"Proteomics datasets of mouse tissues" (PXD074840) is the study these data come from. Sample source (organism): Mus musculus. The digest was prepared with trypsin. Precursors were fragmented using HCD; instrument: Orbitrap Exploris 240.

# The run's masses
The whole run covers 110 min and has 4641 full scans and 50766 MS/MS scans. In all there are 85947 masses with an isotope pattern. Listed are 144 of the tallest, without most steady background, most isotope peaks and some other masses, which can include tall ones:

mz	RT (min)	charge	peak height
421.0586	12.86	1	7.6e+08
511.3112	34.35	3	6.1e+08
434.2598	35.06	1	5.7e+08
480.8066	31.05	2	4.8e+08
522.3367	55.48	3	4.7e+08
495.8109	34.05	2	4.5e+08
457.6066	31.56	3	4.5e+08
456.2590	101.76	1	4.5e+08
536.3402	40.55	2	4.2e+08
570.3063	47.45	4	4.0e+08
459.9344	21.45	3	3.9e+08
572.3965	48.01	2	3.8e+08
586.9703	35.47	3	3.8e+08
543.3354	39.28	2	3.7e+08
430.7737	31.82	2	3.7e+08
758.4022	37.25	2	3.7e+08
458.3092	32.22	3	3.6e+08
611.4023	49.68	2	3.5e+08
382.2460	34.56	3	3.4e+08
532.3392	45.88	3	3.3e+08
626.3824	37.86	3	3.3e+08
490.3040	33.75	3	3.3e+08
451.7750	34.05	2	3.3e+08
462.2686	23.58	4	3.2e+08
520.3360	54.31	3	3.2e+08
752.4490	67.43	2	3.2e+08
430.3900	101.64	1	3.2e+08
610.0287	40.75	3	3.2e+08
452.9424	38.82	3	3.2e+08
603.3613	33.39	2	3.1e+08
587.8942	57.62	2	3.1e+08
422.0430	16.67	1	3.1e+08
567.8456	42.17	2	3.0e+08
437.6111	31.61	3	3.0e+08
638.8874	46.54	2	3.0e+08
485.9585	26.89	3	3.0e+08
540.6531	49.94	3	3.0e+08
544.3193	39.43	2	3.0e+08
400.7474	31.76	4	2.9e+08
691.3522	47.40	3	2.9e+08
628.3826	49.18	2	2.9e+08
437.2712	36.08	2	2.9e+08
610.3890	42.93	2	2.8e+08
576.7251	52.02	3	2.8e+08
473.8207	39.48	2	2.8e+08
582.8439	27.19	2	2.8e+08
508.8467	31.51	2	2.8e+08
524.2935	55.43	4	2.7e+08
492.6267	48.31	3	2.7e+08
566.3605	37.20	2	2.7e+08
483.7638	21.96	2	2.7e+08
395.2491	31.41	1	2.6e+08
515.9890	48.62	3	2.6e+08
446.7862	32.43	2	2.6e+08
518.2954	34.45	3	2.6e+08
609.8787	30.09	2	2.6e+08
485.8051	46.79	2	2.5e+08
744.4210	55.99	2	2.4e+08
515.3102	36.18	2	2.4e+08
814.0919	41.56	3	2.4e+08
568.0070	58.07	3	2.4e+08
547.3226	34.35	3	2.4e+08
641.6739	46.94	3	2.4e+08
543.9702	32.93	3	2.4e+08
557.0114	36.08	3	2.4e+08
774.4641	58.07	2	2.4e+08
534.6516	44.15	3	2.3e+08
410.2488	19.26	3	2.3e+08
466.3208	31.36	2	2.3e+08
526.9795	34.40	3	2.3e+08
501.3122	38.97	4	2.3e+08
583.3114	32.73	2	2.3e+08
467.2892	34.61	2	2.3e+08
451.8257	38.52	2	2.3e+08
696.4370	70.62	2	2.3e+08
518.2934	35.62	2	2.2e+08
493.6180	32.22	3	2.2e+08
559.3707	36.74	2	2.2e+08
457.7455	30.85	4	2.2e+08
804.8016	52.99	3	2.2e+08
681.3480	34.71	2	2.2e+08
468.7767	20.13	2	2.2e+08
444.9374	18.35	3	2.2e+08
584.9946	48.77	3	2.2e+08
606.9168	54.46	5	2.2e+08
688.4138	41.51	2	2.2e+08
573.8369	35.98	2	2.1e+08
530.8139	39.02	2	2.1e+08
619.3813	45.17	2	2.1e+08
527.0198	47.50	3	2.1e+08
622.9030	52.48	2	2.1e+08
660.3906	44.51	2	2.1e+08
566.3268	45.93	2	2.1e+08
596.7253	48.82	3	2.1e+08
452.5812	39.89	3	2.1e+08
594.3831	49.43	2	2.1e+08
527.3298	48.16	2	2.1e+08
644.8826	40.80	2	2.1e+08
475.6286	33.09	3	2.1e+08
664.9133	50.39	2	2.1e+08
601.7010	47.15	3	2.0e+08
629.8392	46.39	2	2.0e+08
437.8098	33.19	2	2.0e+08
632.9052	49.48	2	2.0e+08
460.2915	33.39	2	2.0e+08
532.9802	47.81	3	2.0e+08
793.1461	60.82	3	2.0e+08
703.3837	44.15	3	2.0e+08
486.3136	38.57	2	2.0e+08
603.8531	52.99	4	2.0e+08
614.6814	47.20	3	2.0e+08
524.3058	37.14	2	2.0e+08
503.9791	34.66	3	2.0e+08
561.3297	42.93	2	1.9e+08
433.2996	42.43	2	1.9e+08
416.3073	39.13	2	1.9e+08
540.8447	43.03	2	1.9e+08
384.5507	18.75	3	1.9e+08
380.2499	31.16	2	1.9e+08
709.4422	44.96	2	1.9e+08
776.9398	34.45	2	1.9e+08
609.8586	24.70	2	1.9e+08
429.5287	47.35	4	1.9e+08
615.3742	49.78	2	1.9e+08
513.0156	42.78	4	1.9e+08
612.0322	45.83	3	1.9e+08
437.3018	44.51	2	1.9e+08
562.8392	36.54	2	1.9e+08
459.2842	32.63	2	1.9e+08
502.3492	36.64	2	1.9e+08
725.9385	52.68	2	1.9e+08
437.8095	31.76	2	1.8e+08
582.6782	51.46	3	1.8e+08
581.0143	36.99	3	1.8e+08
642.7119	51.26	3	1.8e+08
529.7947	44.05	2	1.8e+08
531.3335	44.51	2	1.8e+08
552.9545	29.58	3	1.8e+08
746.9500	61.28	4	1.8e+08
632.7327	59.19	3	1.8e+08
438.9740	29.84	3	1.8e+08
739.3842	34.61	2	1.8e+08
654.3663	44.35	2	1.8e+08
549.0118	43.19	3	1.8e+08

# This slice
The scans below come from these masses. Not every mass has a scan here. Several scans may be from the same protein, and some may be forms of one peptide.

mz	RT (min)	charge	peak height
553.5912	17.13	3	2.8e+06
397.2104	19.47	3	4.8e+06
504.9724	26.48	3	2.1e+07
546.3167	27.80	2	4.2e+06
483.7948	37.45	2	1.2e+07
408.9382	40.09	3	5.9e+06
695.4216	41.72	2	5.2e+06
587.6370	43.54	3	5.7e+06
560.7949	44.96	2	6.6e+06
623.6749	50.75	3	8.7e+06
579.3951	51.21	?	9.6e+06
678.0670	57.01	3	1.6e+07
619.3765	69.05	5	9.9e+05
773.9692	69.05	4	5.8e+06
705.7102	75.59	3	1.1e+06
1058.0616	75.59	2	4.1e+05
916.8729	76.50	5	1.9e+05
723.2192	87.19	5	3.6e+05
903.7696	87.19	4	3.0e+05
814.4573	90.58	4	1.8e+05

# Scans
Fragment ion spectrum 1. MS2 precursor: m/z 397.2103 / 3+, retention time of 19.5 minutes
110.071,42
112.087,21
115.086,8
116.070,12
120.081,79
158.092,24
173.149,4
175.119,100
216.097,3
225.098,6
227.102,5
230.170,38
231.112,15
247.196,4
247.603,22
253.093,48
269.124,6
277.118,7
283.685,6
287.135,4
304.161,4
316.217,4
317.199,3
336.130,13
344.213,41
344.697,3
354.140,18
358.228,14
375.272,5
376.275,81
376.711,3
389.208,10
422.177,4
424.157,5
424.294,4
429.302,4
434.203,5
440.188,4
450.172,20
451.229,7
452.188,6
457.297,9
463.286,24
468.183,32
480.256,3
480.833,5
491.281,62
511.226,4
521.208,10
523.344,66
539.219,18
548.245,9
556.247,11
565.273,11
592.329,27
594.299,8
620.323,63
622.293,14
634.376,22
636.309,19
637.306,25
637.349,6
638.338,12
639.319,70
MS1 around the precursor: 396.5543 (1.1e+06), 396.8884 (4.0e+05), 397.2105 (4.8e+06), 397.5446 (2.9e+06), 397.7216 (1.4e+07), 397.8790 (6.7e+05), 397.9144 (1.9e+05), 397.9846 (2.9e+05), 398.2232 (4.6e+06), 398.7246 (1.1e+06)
Assignments: 376.28 [y1], 120.08 [imm. F], 523.34 [y2], 253.09 [b2], 110.07 [imm. H], 230.17 [tag ion], 468.18 [b4], 634.38 [y3-NH3], 450.17 [b4-H2O], 354.14 [b3], 539.22 [b5], 336.13 [b3-H2O], 521.21 [b5-H2O], 269.12 [int TNA-H2O], 225.10 [a2], 287.14 [int TNA], 511.23 [a5], 440.19 [a4]
ID: DHTNAQFK[TMT6plex] - 99%
Protein: NADH dehydrogenase [ubiquinone] iron-sulfur protein 3, mitochondrial (Ndufs3, Q9DCT2)

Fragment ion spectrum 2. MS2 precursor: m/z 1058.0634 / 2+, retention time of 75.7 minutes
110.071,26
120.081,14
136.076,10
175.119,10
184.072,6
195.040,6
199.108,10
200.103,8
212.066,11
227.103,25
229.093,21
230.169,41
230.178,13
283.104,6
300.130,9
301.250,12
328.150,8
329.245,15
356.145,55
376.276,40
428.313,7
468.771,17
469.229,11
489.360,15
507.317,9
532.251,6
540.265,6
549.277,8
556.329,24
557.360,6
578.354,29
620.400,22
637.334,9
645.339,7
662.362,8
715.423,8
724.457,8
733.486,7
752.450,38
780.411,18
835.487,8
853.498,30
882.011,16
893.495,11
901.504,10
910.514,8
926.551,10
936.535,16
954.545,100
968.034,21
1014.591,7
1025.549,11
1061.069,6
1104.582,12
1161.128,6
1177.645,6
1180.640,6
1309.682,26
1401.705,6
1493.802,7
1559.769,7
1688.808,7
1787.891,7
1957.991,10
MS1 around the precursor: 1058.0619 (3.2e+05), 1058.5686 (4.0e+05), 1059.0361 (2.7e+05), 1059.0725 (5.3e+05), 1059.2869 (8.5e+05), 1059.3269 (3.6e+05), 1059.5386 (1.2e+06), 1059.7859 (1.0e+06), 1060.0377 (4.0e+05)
Assignments: 329.25 [b1], 120.08 [imm. F], 301.25 [a1], 469.23 [y7-NH3++], 175.12 [y1], 136.08 [imm. Y], 901.50 [b6], 715.42 [b5], 549.28 [y4], 662.36 [y5], 645.34 [y5-NH3], 1014.59 [b7], 428.31 [b2], 532.25 [y4-NH3], 557.36 [b3]
ID: [TMT6plex]-VVEGTWIFYELPNYR - 90%
Protein: Gamma-crystallin S (Crygs, O35486)

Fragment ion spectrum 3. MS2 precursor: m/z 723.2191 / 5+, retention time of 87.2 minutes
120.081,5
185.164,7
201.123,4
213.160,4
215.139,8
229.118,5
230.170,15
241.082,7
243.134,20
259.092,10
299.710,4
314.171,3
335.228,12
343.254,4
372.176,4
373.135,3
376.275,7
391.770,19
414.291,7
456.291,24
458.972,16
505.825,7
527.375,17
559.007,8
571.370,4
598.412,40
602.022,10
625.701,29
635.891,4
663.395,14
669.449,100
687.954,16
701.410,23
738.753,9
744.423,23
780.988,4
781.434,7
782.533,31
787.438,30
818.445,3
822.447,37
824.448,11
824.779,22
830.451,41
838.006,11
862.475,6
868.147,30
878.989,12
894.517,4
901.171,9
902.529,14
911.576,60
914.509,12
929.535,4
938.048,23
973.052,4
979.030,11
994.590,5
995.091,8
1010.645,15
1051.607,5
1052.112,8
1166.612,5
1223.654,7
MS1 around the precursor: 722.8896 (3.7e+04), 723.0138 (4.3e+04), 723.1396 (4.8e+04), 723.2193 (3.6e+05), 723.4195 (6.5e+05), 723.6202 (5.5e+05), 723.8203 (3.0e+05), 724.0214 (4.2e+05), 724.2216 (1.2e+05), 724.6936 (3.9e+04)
Assignments: 669.45 [b5], 911.58 [b7], 830.45 [y18+++], 598.41 [b4], 782.53 [b6], 787.44 [y17+++], 868.15 [y19+++], 625.70 [y13+++], 938.05 [y13++], 701.41 [y15+++], 744.42 [y16+++], 243.13 [int LE], 527.38 [b3], 687.95 [y8++], 458.97 [y8+++], 1010.65 [b8], 230.17 [tag ion], 902.53 [y12++], 663.40 [y14+++], 838.01 [y11++], 602.02 [y12+++], 259.09 [int EE], 901.17 [y20+++], 559.01 [y11+++], 215.14 [int LE-CO], 1052.11 [y15++ isotope], 995.09 [y14++ isotope], 185.16 [int VL-CO], 376.28 [y1], 414.29 [b2], 241.08 [int EE-H2O], 1051.61 [y15++], 229.12 [int EV], 994.59 [y14++], 213.16 [int VL], 372.18 [int LEE], 201.12 [int EV-CO], 343.25 [b1], 780.99 [y10++], 929.54 [y13-NH3++], 314.17 [int ALE], 373.14 [int EEN]
ID: [TMT6plex]-IAIAALEVLEEENLAENADK[TMT6plex]MGAILRK[TMT6plex] - 99%
Protein: Ornithine aminotransferase, mitochondrial (Oat, P29758)

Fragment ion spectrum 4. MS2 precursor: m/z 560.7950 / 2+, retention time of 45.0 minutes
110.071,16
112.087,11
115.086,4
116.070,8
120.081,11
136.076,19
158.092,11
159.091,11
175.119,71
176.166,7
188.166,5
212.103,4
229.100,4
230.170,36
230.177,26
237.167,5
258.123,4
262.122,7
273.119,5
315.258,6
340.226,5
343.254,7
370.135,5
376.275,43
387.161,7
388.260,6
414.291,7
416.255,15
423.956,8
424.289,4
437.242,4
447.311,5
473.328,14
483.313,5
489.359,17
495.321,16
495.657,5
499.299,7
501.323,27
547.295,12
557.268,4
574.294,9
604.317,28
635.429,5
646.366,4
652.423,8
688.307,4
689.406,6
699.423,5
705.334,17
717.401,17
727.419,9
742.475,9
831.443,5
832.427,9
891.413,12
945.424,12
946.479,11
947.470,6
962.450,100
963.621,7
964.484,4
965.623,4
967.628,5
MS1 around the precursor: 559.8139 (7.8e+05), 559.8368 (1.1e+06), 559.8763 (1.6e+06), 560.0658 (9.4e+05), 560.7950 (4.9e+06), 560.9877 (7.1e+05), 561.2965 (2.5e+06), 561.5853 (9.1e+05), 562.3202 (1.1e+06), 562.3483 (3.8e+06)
Assignments: 175.12 [y1], 230.17 [tag ion], 604.32 [b3], 717.40 [b4], 705.33 [y6], 416.26 [b1], 547.30 [b2], 159.09 [imm. W], 946.48 [b6], 158.09 [y1-NH3], 112.09 [imm. R-NH3], 574.29 [y5], 387.16 [y3-NH3], 689.41 [a4], 388.26 [a1], 831.44 [b5], 273.12 [y2-NH3], 557.27 [y5-NH3], 688.31 [y6-NH3]
ID: [TMT6plex]-WMGLNDR - 99%
Protein: Gamma-crystallin S (Crygs, O35486)

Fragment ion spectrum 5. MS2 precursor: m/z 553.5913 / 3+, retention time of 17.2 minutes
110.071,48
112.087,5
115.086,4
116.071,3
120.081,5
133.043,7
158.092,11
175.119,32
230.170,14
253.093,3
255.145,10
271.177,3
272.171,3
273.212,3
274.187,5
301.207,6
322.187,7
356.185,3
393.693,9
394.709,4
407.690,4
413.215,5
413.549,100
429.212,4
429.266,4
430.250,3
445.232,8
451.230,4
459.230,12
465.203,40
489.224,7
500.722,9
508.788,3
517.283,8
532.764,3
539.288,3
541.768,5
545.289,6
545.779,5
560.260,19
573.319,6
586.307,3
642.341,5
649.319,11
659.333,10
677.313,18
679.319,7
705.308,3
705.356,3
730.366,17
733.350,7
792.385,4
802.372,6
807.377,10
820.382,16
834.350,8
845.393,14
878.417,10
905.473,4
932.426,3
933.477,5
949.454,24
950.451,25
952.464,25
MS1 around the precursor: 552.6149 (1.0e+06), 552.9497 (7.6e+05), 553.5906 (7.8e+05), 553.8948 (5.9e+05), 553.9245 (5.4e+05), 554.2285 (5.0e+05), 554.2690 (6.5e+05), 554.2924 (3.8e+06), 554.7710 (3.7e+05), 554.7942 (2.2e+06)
Assignments: 110.07 [imm. H], 465.20 [b6++], 175.12 [y1], 560.26 [y5], 677.31 [b4], 730.37 [y7], 230.17 [tag ion], 845.39 [y8], 158.09 [y1-NH3], 649.32 [a4], 255.15 [y2-NH3], 659.33 [y6], 500.72 [b7++], 517.28 [b3], 133.04 [imm. C(cam)], 489.22 [y4], 112.09 [imm. R-NH3], 407.69 [b5++], 430.25 [b2], 272.17 [y2]
ID: [TMT6plex]-EASC[Carbamidomethyl]HDAVAGC[Carbamidomethyl]PR - 95%
Protein: Serine protease inhibitor Kazal-type 1 (Spink1, P09036)

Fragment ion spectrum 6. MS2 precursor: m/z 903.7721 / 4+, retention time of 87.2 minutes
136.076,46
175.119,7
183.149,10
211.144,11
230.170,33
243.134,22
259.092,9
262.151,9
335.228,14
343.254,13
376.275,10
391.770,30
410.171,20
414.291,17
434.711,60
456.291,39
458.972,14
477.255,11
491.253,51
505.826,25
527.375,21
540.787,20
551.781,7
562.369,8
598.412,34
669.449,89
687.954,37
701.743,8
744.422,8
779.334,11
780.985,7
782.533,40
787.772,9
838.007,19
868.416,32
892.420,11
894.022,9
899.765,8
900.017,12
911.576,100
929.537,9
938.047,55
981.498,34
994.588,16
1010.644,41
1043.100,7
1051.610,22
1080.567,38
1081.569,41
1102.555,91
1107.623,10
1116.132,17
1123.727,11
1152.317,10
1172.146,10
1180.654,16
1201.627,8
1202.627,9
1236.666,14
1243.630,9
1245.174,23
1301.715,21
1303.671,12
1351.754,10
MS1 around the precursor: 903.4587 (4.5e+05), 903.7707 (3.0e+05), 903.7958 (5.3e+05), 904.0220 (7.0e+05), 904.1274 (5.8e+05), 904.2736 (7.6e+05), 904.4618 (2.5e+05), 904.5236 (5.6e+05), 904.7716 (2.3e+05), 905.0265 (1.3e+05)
The same neutral mass as scan 3, in a different charge state and at about the same time. Recurring here: that scan's y8++, y8+++, y10++, y11++, y13++, y14++, y15++ and y16+++.
Assignments: 911.58 [b7], 669.45 [b5], 938.05 [y13++], 1010.64 [b8], 782.53 [b6], 687.95 [y8++], 598.41 [b4], 230.17 [tag ion], 1245.17 [y18++], 1051.61 [y15++], 243.13 [int LE], 527.38 [b3], 1301.72 [y19++], 838.01 [y11++], 414.29 [b2], 1116.13 [y16++], 994.59 [y14++], 1180.65 [y17++], 1236.67 [y18-NH3++], 458.97 [y8+++], 343.25 [b1], 1123.73 [b9], 1172.15 [y17-NH3++], 376.28 [y1], 1107.62 [y16-NH3++], 894.02 [y12-NH3++], 259.09 [int EE], 929.54 [y13-NH3++], 744.42 [y16+++], 1043.10 [y15-NH3++], 780.99 [y10++]
ID: [TMT6plex]-IAIAALEVLEEENLAENADK[TMT6plex]MGAILRK[TMT6plex] - 99%
Protein: Ornithine aminotransferase, mitochondrial (Oat, P29758)
Apparently also in the isolation window: [TMT6plex]-HGWEELVYYTVPLIQEMESR, 3+, precursor 903.46. Ions: 175.12 [y1], 262.15 [y2], 779.33 [y6], 868.42 [b5], 892.42 [y7], 981.50 [b6], 1080.57 [b7], 1102.56 [y9], 1201.63 [y10], 1243.63 [b8]

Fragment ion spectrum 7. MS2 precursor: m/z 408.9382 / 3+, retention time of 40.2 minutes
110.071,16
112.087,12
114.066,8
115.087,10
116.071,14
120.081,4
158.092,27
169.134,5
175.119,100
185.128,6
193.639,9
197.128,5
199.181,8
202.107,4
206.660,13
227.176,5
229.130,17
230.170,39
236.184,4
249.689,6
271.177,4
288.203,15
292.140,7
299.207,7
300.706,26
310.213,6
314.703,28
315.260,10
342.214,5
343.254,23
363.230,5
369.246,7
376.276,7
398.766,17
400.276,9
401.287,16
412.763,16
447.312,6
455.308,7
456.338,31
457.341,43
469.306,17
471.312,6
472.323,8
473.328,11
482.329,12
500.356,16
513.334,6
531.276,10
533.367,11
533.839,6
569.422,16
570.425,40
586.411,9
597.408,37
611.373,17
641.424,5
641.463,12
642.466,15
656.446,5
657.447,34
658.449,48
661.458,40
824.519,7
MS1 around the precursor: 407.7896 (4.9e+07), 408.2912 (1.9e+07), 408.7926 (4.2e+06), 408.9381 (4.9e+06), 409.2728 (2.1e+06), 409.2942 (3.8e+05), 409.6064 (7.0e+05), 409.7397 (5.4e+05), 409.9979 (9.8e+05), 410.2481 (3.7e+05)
Assignments: 175.12 [y1], 230.17 [tag ion], 597.41 [y5], 314.70 [b3++], 158.09 [y1-NH3], 611.37 [b3-NH3], 469.31 [b6++], 401.29 [y3], 412.76 [b5++], 500.36 [y4], 288.20 [y2], 112.09 [imm. R-NH3], 482.33 [b2-NH3], 193.64 [b1++], 824.52 [b5], 299.21 [y5++], 310.21 [int PVL], 363.23 [b4++], 271.18 [y2-NH3]
ID: [TMT6plex]-RIEPVLIR - 99%
Protein: Serine protease inhibitor Kazal-type 1 (Spink1, P09036)

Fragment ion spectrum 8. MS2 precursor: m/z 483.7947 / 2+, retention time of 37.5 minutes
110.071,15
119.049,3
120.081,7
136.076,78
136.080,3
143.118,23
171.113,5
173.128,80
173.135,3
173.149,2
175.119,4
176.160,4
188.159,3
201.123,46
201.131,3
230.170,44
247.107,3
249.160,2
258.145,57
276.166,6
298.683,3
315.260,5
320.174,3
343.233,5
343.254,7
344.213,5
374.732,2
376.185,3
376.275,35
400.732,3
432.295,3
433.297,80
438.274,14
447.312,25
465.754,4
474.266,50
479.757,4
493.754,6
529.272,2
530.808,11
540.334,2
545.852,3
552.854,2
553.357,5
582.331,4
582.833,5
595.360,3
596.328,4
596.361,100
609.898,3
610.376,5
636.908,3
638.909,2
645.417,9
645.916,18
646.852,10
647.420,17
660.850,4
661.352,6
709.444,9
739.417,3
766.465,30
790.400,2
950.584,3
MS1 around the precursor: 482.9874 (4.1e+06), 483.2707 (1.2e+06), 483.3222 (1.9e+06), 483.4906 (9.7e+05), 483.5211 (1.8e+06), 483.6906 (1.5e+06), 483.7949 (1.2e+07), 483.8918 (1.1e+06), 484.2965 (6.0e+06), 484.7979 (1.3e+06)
Assignments: no assignments
ID: not identified

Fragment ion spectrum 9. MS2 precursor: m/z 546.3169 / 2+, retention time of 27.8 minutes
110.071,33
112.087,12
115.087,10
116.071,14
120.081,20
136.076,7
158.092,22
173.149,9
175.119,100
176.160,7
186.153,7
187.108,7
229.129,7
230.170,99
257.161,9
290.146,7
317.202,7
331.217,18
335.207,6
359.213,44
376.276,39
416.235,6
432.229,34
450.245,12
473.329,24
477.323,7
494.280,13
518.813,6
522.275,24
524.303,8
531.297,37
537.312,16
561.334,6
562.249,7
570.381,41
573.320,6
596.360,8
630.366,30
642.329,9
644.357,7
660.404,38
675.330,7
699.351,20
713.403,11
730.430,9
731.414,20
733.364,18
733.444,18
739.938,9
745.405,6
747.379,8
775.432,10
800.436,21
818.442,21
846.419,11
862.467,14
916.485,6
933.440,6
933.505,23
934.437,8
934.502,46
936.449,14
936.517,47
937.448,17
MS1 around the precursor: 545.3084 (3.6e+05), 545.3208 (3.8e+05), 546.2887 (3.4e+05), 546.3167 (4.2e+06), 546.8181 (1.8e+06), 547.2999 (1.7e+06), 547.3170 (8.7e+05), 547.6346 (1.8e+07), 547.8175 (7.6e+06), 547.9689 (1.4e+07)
Assignments: 175.12 [y1], 230.17 [tag ion], 660.40 [y6], 531.30 [b3], 432.23 [b2], 630.37 [b4], 158.09 [y1-NH3], 800.44 [b6-H2O], 818.44 [b6], 731.41 [b5], 537.31 [parent-H2O++], 112.09 [imm. R-NH3], 713.40 [b5-H2O], 775.43 [y7], 257.16 [y2-NH3], 317.20 [b1], 561.33 [y5]
ID: [TMT6plex]-SDVVTSVR - 99%
Protein: Ornithine aminotransferase, mitochondrial (Oat, P29758)

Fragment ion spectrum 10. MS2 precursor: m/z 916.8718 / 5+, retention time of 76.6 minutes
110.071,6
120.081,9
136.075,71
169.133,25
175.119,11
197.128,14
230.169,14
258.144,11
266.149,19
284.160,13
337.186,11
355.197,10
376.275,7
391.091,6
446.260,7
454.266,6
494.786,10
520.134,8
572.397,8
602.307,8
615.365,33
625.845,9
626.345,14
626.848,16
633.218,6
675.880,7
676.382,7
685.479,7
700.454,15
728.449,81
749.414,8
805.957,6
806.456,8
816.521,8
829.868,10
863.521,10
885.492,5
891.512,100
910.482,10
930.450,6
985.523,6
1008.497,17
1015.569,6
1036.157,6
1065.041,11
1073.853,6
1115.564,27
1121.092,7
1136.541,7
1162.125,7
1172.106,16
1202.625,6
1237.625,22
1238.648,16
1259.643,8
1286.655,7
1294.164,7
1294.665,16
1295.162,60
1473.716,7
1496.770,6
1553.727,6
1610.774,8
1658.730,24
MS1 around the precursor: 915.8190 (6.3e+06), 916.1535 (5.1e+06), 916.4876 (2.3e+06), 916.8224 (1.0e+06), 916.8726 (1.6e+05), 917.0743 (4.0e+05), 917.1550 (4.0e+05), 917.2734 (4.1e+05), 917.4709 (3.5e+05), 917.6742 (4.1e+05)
Assignments: 891.51 [b7], 728.45 [b6], 136.08 [imm. Y], 615.37 [b5], 1115.56 [y19++], 1658.73 [y16], 1237.63 [y21++], 1008.50 [y17++], 1294.67 [y22++ isotope], 1172.11 [y20++], 700.45 [a6], 230.17 [tag ion], 258.14 [int LSG], 175.12 [y1], 1065.04 [y18++], 829.87 [y16++], 863.52 [a7], 520.13 [int C[Carbamidomethyl]DDE], 602.31 [y5], 572.40 [int TIK[TMT6plex]], 1473.72 [y25++], 1294.16 [y22++], 685.48 [int LTIK[TMT6plex]], 110.07 [imm. H], 1553.73 [y26++], 1036.16 [y26+++], 1073.85 [y27+++], 391.09 [int C[Carbamidomethyl]DD]
ID: [TMT6plex]-ALSGGLYP[Oxidation]VSAVLC[Carbamidomethyl]DDEIMLTIK[TMT6plex]PGEHGSTYGGNPLGC[Carbamidomethyl]R as its M+1 isotope - 60% / [TMT6plex]-ALSGGLYPVSAVLC[Carbamidomethyl]DDEIM[Oxidation]LTIK[TMT6plex]PGEHGSTYGGNPLGC[Carbamidomethyl]R as its M+1 isotope - 30%
Protein: Ornithine aminotransferase, mitochondrial (Oat, P29758)

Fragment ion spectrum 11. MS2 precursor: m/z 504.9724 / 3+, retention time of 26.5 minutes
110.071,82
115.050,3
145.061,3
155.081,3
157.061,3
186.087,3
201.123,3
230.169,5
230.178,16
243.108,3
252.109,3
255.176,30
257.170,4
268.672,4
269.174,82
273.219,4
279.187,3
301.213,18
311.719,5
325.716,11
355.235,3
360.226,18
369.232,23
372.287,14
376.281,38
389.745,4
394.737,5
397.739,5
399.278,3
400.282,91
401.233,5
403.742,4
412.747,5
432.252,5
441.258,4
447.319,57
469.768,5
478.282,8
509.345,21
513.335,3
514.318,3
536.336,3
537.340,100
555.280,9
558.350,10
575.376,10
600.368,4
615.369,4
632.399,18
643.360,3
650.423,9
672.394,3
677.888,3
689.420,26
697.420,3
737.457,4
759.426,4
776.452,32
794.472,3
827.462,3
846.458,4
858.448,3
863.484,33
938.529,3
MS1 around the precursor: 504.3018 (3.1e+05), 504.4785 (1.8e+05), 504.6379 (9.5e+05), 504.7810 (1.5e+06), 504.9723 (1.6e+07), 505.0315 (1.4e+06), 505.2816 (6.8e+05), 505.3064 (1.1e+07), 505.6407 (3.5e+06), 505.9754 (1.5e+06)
Assignments: 537.34 [b3], 400.28 [b2], 269.17 [b3++], 110.07 [imm. H], 447.32 [y2], 376.28 [y1], 863.48 [y7], 776.45 [y6], 689.42 [y5], 369.23 [b5++], 509.35 [a3], 301.21 [b1], 632.40 [y4], 360.23 [b5-H2O++], 372.29 [a2], 325.72 [b4++], 575.38 [y3], 558.35 [y3-NH3], 650.42 [b4], 432.25 [b7-H2O++], 412.75 [b6++], 469.77 [b8++], 615.37 [y4-NH3], 759.43 [y6-NH3], 441.26 [b7++], 846.46 [y7-NH3], 273.22 [a1], 737.46 [b5], 403.74 [b6-H2O++], 938.53 [b8], 201.12 [int LS], 672.39 [y5-NH3], 115.05 [int GG], 145.06 [int SG], 186.09 [int GQ], 243.11 [int GGQ]
ID: [TMT6plex]-AVHLSSGGQAK[TMT6plex] - 90%
Protein: Gamma-crystallin S (Crygs, O35486)

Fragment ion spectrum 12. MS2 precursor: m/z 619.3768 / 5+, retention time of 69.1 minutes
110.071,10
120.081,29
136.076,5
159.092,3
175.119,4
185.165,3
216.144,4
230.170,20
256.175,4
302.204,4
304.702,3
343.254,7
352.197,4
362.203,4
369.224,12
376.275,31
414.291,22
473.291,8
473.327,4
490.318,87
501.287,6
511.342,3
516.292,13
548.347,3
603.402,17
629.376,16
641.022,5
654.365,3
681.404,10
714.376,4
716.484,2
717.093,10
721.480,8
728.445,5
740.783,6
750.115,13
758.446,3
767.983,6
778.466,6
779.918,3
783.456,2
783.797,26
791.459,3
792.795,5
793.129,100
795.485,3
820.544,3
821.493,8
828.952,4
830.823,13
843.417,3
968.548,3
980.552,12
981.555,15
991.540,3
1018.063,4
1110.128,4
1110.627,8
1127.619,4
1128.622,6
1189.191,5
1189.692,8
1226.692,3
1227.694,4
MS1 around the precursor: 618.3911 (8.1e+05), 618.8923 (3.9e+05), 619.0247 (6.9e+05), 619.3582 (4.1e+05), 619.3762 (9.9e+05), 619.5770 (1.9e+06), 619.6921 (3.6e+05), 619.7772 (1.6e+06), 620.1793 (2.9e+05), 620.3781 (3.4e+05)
Assignments: 793.13 [b17+++], 490.32 [y2], 376.28 [y1], 414.29 [b2], 230.17 [tag ion], 603.40 [y3], 830.82 [b18+++], 750.12 [b16+++], 717.09 [b15+++], 1189.69 [b17++ isotope], 473.29 [y2-NH3], 721.48 [b5], 343.25 [b1], 767.98 [b10++], 1189.19 [b17++], 828.95 [y12-NH3++], 302.20 [y3++], 758.45 [y15+++], 791.46 [y16+++], 820.54 [b6], 511.34 [b3], 716.48 [y4]
ID: [TMT6plex]-LAPPLVIK[TMT6plex]EDEIRESVEIINK[TMT6plex] - 99%
Protein: Ornithine aminotransferase, mitochondrial (Oat, P29758)

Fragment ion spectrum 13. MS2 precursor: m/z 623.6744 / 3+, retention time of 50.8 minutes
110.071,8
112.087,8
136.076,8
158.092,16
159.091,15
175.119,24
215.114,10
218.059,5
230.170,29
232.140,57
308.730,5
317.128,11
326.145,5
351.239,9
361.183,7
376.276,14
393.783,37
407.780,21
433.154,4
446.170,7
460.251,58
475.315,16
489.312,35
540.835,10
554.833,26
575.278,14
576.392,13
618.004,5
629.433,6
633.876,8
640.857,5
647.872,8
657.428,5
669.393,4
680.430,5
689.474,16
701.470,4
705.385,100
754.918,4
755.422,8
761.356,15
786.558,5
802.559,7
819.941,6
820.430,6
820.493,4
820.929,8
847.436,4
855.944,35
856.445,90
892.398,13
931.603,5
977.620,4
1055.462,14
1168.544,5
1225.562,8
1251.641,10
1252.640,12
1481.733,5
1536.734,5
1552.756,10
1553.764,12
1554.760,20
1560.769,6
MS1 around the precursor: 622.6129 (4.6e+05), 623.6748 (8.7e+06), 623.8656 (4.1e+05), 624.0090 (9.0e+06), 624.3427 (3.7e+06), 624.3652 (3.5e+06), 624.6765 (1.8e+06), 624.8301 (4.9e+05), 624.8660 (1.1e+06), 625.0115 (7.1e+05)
Assignments: 705.39 [b8++], 460.25 [y4], 232.14 [y2], 489.31 [b5++], 230.17 [tag ion], 554.83 [b6++], 175.12 [y1], 407.78 [b4++], 158.09 [y1-NH3], 761.36 [y6], 159.09 [imm. W], 575.28 [y5], 1055.46 [y8], 892.40 [y7], 215.11 [y2-NH3], 351.24 [b3++], 112.09 [imm. R-NH3], 1225.56 [y10], 647.87 [b7++], 136.08 [imm. Y], 755.42 [b9++ isotope], 361.18 [y3], 618.00 [parent-NH3+++], 1168.54 [y9], 433.15 [int MWD], 754.92 [b9++], 977.62 [b5], 701.47 [b3]
ID: [TMT6plex]-GK[TMT6plex]GIYMWDVEGR - 99%
Protein: Ornithine aminotransferase, mitochondrial (Oat, P29758)

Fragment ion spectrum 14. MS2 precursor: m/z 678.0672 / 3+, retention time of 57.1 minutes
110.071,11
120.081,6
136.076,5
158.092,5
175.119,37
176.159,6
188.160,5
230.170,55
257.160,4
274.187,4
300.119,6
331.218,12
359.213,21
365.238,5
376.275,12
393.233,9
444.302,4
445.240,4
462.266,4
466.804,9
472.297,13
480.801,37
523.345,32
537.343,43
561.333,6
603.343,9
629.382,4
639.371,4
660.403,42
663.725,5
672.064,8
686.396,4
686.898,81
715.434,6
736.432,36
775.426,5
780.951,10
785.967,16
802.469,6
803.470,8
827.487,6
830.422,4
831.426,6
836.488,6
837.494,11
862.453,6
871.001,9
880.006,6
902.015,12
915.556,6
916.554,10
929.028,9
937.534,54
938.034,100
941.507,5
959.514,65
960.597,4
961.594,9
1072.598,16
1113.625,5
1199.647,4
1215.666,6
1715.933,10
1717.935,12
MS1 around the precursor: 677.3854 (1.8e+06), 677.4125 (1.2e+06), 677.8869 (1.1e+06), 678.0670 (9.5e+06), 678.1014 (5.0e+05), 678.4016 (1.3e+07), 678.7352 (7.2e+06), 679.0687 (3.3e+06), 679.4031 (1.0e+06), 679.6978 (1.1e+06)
Relative to scan 9, the neutral mass is about 940.56 Da heavier. The peaks in common include scan 9's y1, y5, y6 and y7.
Assignments: 686.90 [b8++], 959.51 [y9], 230.17 [tag ion], 537.34 [b5++], 660.40 [y6], 175.12 [y1], 480.80 [b4++], 736.43 [b9++], 359.21 [b1], 785.97 [b10++], 1072.60 [y10], 472.30 [b2], 331.22 [a1], 837.49 [y13++], 780.95 [y12++], 871.00 [b12-H2O++], 603.34 [b3], 672.06 [parent-H2O+++], 836.49 [b11++], 827.49 [b11-H2O++], 561.33 [y5], 715.43 [y11++], 300.12 [int PSD], 880.01 [b12++], 158.09 [y1-NH3], 941.51 [y9-H2O], 775.43 [y7], 274.19 [y2], 444.30 [a2], 445.24 [y4-NH3], 629.38 [b7++], 257.16 [y2-NH3], 960.60 [b4], 462.27 [y4]
ID: [TMT6plex]-ELMK[TMT6plex]LPSDVVTSVR - 99%
Protein: Ornithine aminotransferase, mitochondrial (Oat, P29758)

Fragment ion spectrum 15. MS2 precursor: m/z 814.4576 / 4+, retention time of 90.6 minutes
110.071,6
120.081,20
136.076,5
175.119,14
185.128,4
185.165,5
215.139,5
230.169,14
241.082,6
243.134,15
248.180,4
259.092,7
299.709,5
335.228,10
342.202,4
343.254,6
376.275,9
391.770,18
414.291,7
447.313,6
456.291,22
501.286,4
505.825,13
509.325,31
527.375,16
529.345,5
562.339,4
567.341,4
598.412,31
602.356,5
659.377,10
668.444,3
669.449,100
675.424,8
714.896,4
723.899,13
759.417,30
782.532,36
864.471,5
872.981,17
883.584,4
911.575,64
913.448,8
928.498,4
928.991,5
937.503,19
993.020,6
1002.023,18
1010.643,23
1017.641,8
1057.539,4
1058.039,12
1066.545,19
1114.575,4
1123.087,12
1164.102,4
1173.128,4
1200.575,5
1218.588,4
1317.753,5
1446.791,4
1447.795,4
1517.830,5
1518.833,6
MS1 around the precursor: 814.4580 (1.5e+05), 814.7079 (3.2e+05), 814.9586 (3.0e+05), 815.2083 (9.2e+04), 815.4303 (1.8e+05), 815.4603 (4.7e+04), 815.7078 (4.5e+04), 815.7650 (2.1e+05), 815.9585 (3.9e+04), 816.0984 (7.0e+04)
Against scan 3, this peptide measures about 357.26 Da lighter. Recurring here: scan 3's b1, b2, b3, b4, b5, b6, b7 and b8. Moved by the same mass, divided by the ion's charge: that scan's y8++ to 509.33 (y7++ here), y10++ to 602.36 (y9++ here), y11++ to 659.38 (y10++ here), y12++ to 723.90 (y11++ here), y13++ to 759.42 (y12++ here).
Assignments: 669.45 [b5], 911.58 [b7], 782.53 [b6], 598.41 [b4], 509.33 [y7++], 759.42 [y12++], 1010.64 [b8], 1066.55 [y17++], 937.50 [y15++], 1002.02 [y16++], 872.98 [y14++], 527.38 [b3], 243.13 [int LE], 230.17 [tag ion], 175.12 [y1], 723.90 [y11++], 1123.09 [y18++], 1058.04 [y17-NH3++], 659.38 [y10++], 1017.64 [y7], 259.09 [int EE], 414.29 [b2], 343.25 [b1], 993.02 [y16-H2O++], 241.08 [int EE-H2O], 1518.83 [y12 isotope], 928.99 [y15-NH3++], 864.47 [y14-NH3++], 1317.75 [y10], 529.35 [y5], 215.14 [int LE-CO], 602.36 [y9++], 1517.83 [y12], 1447.80 [y11 isotope], 928.50 [y15-H2O++], 883.58 [a7], 1446.79 [y11], 1164.10 [y19-NH3++], 185.13 [int AI], 342.20 [int LEV], 1114.58 [y18-NH3++], 714.90 [y11-H2O++], 1057.54 [y17-H2O++]
ID: [TMT6plex]-IAIAALEVLEEENLAENADK[TMT6plex]MGAILR - 99%
Protein: Ornithine aminotransferase, mitochondrial (Oat, P29758)
Apparently also in the isolation window: [TMT6plex]-VGDPAEDFGTFFSAVIDAK[TMT6plex], 3+, precursor 815.43. Ions: 376.28 [y1], 447.31 [y2], 501.29 [b3], 562.34 [y3], 675.42 [y4], 913.45 [b7], 1218.59 [b10]

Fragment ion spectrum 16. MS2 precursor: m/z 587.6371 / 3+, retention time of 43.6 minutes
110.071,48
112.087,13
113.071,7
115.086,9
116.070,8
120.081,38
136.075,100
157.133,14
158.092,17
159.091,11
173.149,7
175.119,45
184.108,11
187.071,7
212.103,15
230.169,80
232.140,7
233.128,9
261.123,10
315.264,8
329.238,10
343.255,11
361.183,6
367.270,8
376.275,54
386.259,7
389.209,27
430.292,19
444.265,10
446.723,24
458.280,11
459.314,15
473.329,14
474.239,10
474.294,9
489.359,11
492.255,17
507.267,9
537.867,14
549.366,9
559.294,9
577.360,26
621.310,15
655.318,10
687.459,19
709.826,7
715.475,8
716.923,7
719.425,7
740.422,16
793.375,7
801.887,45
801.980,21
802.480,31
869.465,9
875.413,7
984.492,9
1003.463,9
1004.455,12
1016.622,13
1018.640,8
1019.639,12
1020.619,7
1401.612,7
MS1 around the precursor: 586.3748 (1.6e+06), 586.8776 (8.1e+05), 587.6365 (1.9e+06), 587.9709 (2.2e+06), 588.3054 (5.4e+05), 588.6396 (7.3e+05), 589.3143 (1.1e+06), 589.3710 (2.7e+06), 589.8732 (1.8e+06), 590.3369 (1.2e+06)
Assignments: 136.08 [imm. Y], 230.17 [tag ion], 175.12 [y1], 120.08 [imm. F], 389.21 [y6++], 577.36 [b3], 446.72 [y7++], 430.29 [b2], 158.09 [y1-NH3], 740.42 [b4], 621.31 [y5], 112.09 [imm. R-NH3], 1004.46 [y8-NH3], 343.26 [b1], 1003.46 [y8-H2O], 507.27 [y4], 984.49 [b6], 869.47 [b5], 549.37 [a3], 315.26 [a1], 875.41 [y7-NH3], 1401.61 [y11-NH3], 232.14 [y2], 709.83 [y11++]
ID: [TMT6plex]-ISFYEDRNFQGR - 99%
Protein: Gamma-crystallin S (Crygs, O35486)

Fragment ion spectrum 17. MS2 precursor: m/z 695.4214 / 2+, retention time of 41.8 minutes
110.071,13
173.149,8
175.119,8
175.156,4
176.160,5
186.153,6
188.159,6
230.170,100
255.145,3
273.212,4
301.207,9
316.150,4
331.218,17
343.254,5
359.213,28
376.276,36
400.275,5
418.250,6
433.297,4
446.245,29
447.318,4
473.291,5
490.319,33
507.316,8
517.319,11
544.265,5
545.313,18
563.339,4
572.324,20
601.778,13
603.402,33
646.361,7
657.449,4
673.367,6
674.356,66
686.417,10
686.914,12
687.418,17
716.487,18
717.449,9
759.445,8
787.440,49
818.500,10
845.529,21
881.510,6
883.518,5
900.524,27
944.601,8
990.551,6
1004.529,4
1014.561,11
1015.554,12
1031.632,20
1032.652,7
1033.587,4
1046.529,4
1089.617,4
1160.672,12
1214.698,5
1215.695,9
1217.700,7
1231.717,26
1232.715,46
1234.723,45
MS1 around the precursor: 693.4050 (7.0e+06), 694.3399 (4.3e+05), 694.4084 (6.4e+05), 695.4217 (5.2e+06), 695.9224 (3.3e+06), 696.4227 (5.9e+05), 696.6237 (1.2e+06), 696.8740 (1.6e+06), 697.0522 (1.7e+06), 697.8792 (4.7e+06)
Against scan 12, the neutral mass is about 1703.02 Da lighter. The peaks in common include scan 12's y1, y2, y3 and y4.
Assignments: 230.17 [tag ion], 674.36 [b4], 787.44 [b5], 376.28 [y1], 490.32 [y2], 603.40 [y3], 446.25 [b2], 359.21 [b1], 900.52 [b6], 845.53 [y5], 1031.63 [y7], 716.49 [y4], 545.31 [b3], 687.42 [parent-NH3++ isotope], 331.22 [a1], 686.91 [parent-NH3++], 1014.56 [b7], 517.32 [a3], 686.42 [parent-H2O++], 507.32 [y7-H2O++], 944.60 [y6], 759.45 [a5], 646.36 [a4], 418.25 [a2], 473.29 [y2-NH3], 316.15 [int SVE]
ID: [TMT6plex]-ESVEIINK[TMT6plex] - 99%
Protein: Ornithine aminotransferase, mitochondrial (Oat, P29758)

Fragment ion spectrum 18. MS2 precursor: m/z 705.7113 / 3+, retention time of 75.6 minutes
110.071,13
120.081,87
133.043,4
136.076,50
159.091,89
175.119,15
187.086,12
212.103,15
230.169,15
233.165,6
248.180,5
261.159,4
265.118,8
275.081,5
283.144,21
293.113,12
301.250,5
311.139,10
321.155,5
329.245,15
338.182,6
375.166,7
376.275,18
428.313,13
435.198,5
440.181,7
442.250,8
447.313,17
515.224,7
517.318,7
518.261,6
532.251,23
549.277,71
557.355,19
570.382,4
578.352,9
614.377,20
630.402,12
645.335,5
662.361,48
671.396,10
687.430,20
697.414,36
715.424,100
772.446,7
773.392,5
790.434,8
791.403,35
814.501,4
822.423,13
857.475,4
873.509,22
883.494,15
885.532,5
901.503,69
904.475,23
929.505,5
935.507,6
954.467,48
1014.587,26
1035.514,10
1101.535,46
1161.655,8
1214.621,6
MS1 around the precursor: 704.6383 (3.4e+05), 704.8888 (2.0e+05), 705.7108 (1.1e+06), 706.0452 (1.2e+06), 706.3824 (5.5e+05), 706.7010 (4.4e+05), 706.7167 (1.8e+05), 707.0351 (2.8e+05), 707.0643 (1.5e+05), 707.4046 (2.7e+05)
The same neutral mass as scan 2, at another charge and at about the same time. The peaks in common include scan 2's b2, b3, b5, b6, b7, y1, y4 and y5.
Assignments: 715.42 [b5], 159.09 [imm. W], 120.08 [imm. F], 549.28 [y4], 901.50 [b6], 136.08 [imm. Y], 662.36 [y5], 954.47 [y7], 1101.54 [y8], 697.41 [b5-H2O], 791.40 [y6], 1014.59 [b7], 532.25 [y4-NH3], 873.51 [a6], 283.14 [int FY-CO], 687.43 [a5], 614.38 [b4], 557.36 [b3], 329.25 [b1], 883.49 [b6-H2O], 175.12 [y1], 230.17 [tag ion], 212.10 [int PN], 428.31 [b2], 293.11 [int YE], 311.14 [int FY], 1161.66 [b8], 265.12 [int YE-CO], 375.17 [int PNY], 440.18 [int FYE], 338.18 [y2], 233.17 [int IF-CO], 1214.62 [y9], 321.16 [y2-NH3], 645.34 [y5-NH3], 435.20 [y3-NH3], 773.39 [y6-H2O], 261.16 [int IF]
ID: [TMT6plex]-VVEGTWIFYELPNYR - 99%
Protein: Gamma-crystallin S (Crygs, O35486)

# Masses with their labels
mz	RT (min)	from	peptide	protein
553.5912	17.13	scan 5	[TMT6plex]-EASC[Carbamidomethyl]HDAVAGC[Carbamidomethyl]PR	Spink1
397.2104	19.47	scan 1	DHTNAQFK[TMT6plex]	Ndufs3
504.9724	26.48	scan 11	[TMT6plex]-AVHLSSGGQAK[TMT6plex]	Crygs
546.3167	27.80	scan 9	[TMT6plex]-SDVVTSVR	Oat
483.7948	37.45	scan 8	no label	-
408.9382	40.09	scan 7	[TMT6plex]-RIEPVLIR	Spink1
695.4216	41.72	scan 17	[TMT6plex]-ESVEIINK[TMT6plex]	Oat
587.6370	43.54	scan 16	[TMT6plex]-ISFYEDRNFQGR	Crygs
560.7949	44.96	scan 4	[TMT6plex]-WMGLNDR	Crygs
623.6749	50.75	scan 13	[TMT6plex]-GK[TMT6plex]GIYMWDVEGR	Oat
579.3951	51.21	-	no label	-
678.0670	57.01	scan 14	[TMT6plex]-ELMK[TMT6plex]LPSDVVTSVR	Oat
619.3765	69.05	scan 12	[TMT6plex]-LAPPLVIK[TMT6plex]EDEIRESVEIINK[TMT6plex]	Oat
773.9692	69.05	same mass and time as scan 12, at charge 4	[TMT6plex]-LAPPLVIK[TMT6plex]EDEIRESVEIINK[TMT6plex]	Oat
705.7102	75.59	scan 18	[TMT6plex]-VVEGTWIFYELPNYR	Crygs
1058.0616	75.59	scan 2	[TMT6plex]-VVEGTWIFYELPNYR	Crygs
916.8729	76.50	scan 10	[TMT6plex]-ALSGGLYP[Oxidation]VSAVLC[Carbamidomethyl]DDEIMLTIK[TMT6plex]PGEHGSTYGGNPLGC[Carbamidomethyl]R as its M+1 isotope (site uncertain)	Oat
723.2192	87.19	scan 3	[TMT6plex]-IAIAALEVLEEENLAENADK[TMT6plex]MGAILRK[TMT6plex]	Oat
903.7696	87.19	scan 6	[TMT6plex]-IAIAALEVLEEENLAENADK[TMT6plex]MGAILRK[TMT6plex]	Oat
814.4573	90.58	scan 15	[TMT6plex]-IAIAALEVLEEENLAENADK[TMT6plex]MGAILR	Oat

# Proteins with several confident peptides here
- Scans 2, 4, 11, 16 and 18: 4 peptides of Gamma-crystallin S (Crygs, O35486). These scans cover residues 8-19, 73-79, 85-95 and 132-146 of its 178 residues.
- Scans 3, 6, 9, 10, 12, 13, 14, 15 and 17: 8 peptides of Ornithine aminotransferase, mitochondrial (Oat, P29758). These scans cover residues 65-76, 293-372 and 414-434 of its 439 residues.
- Scans 5 and 7: 2 peptides of Serine protease inhibitor Kazal-type 1 (Spink1, P09036). These scans cover residues 30-42 and 68-75 of its 80 residues.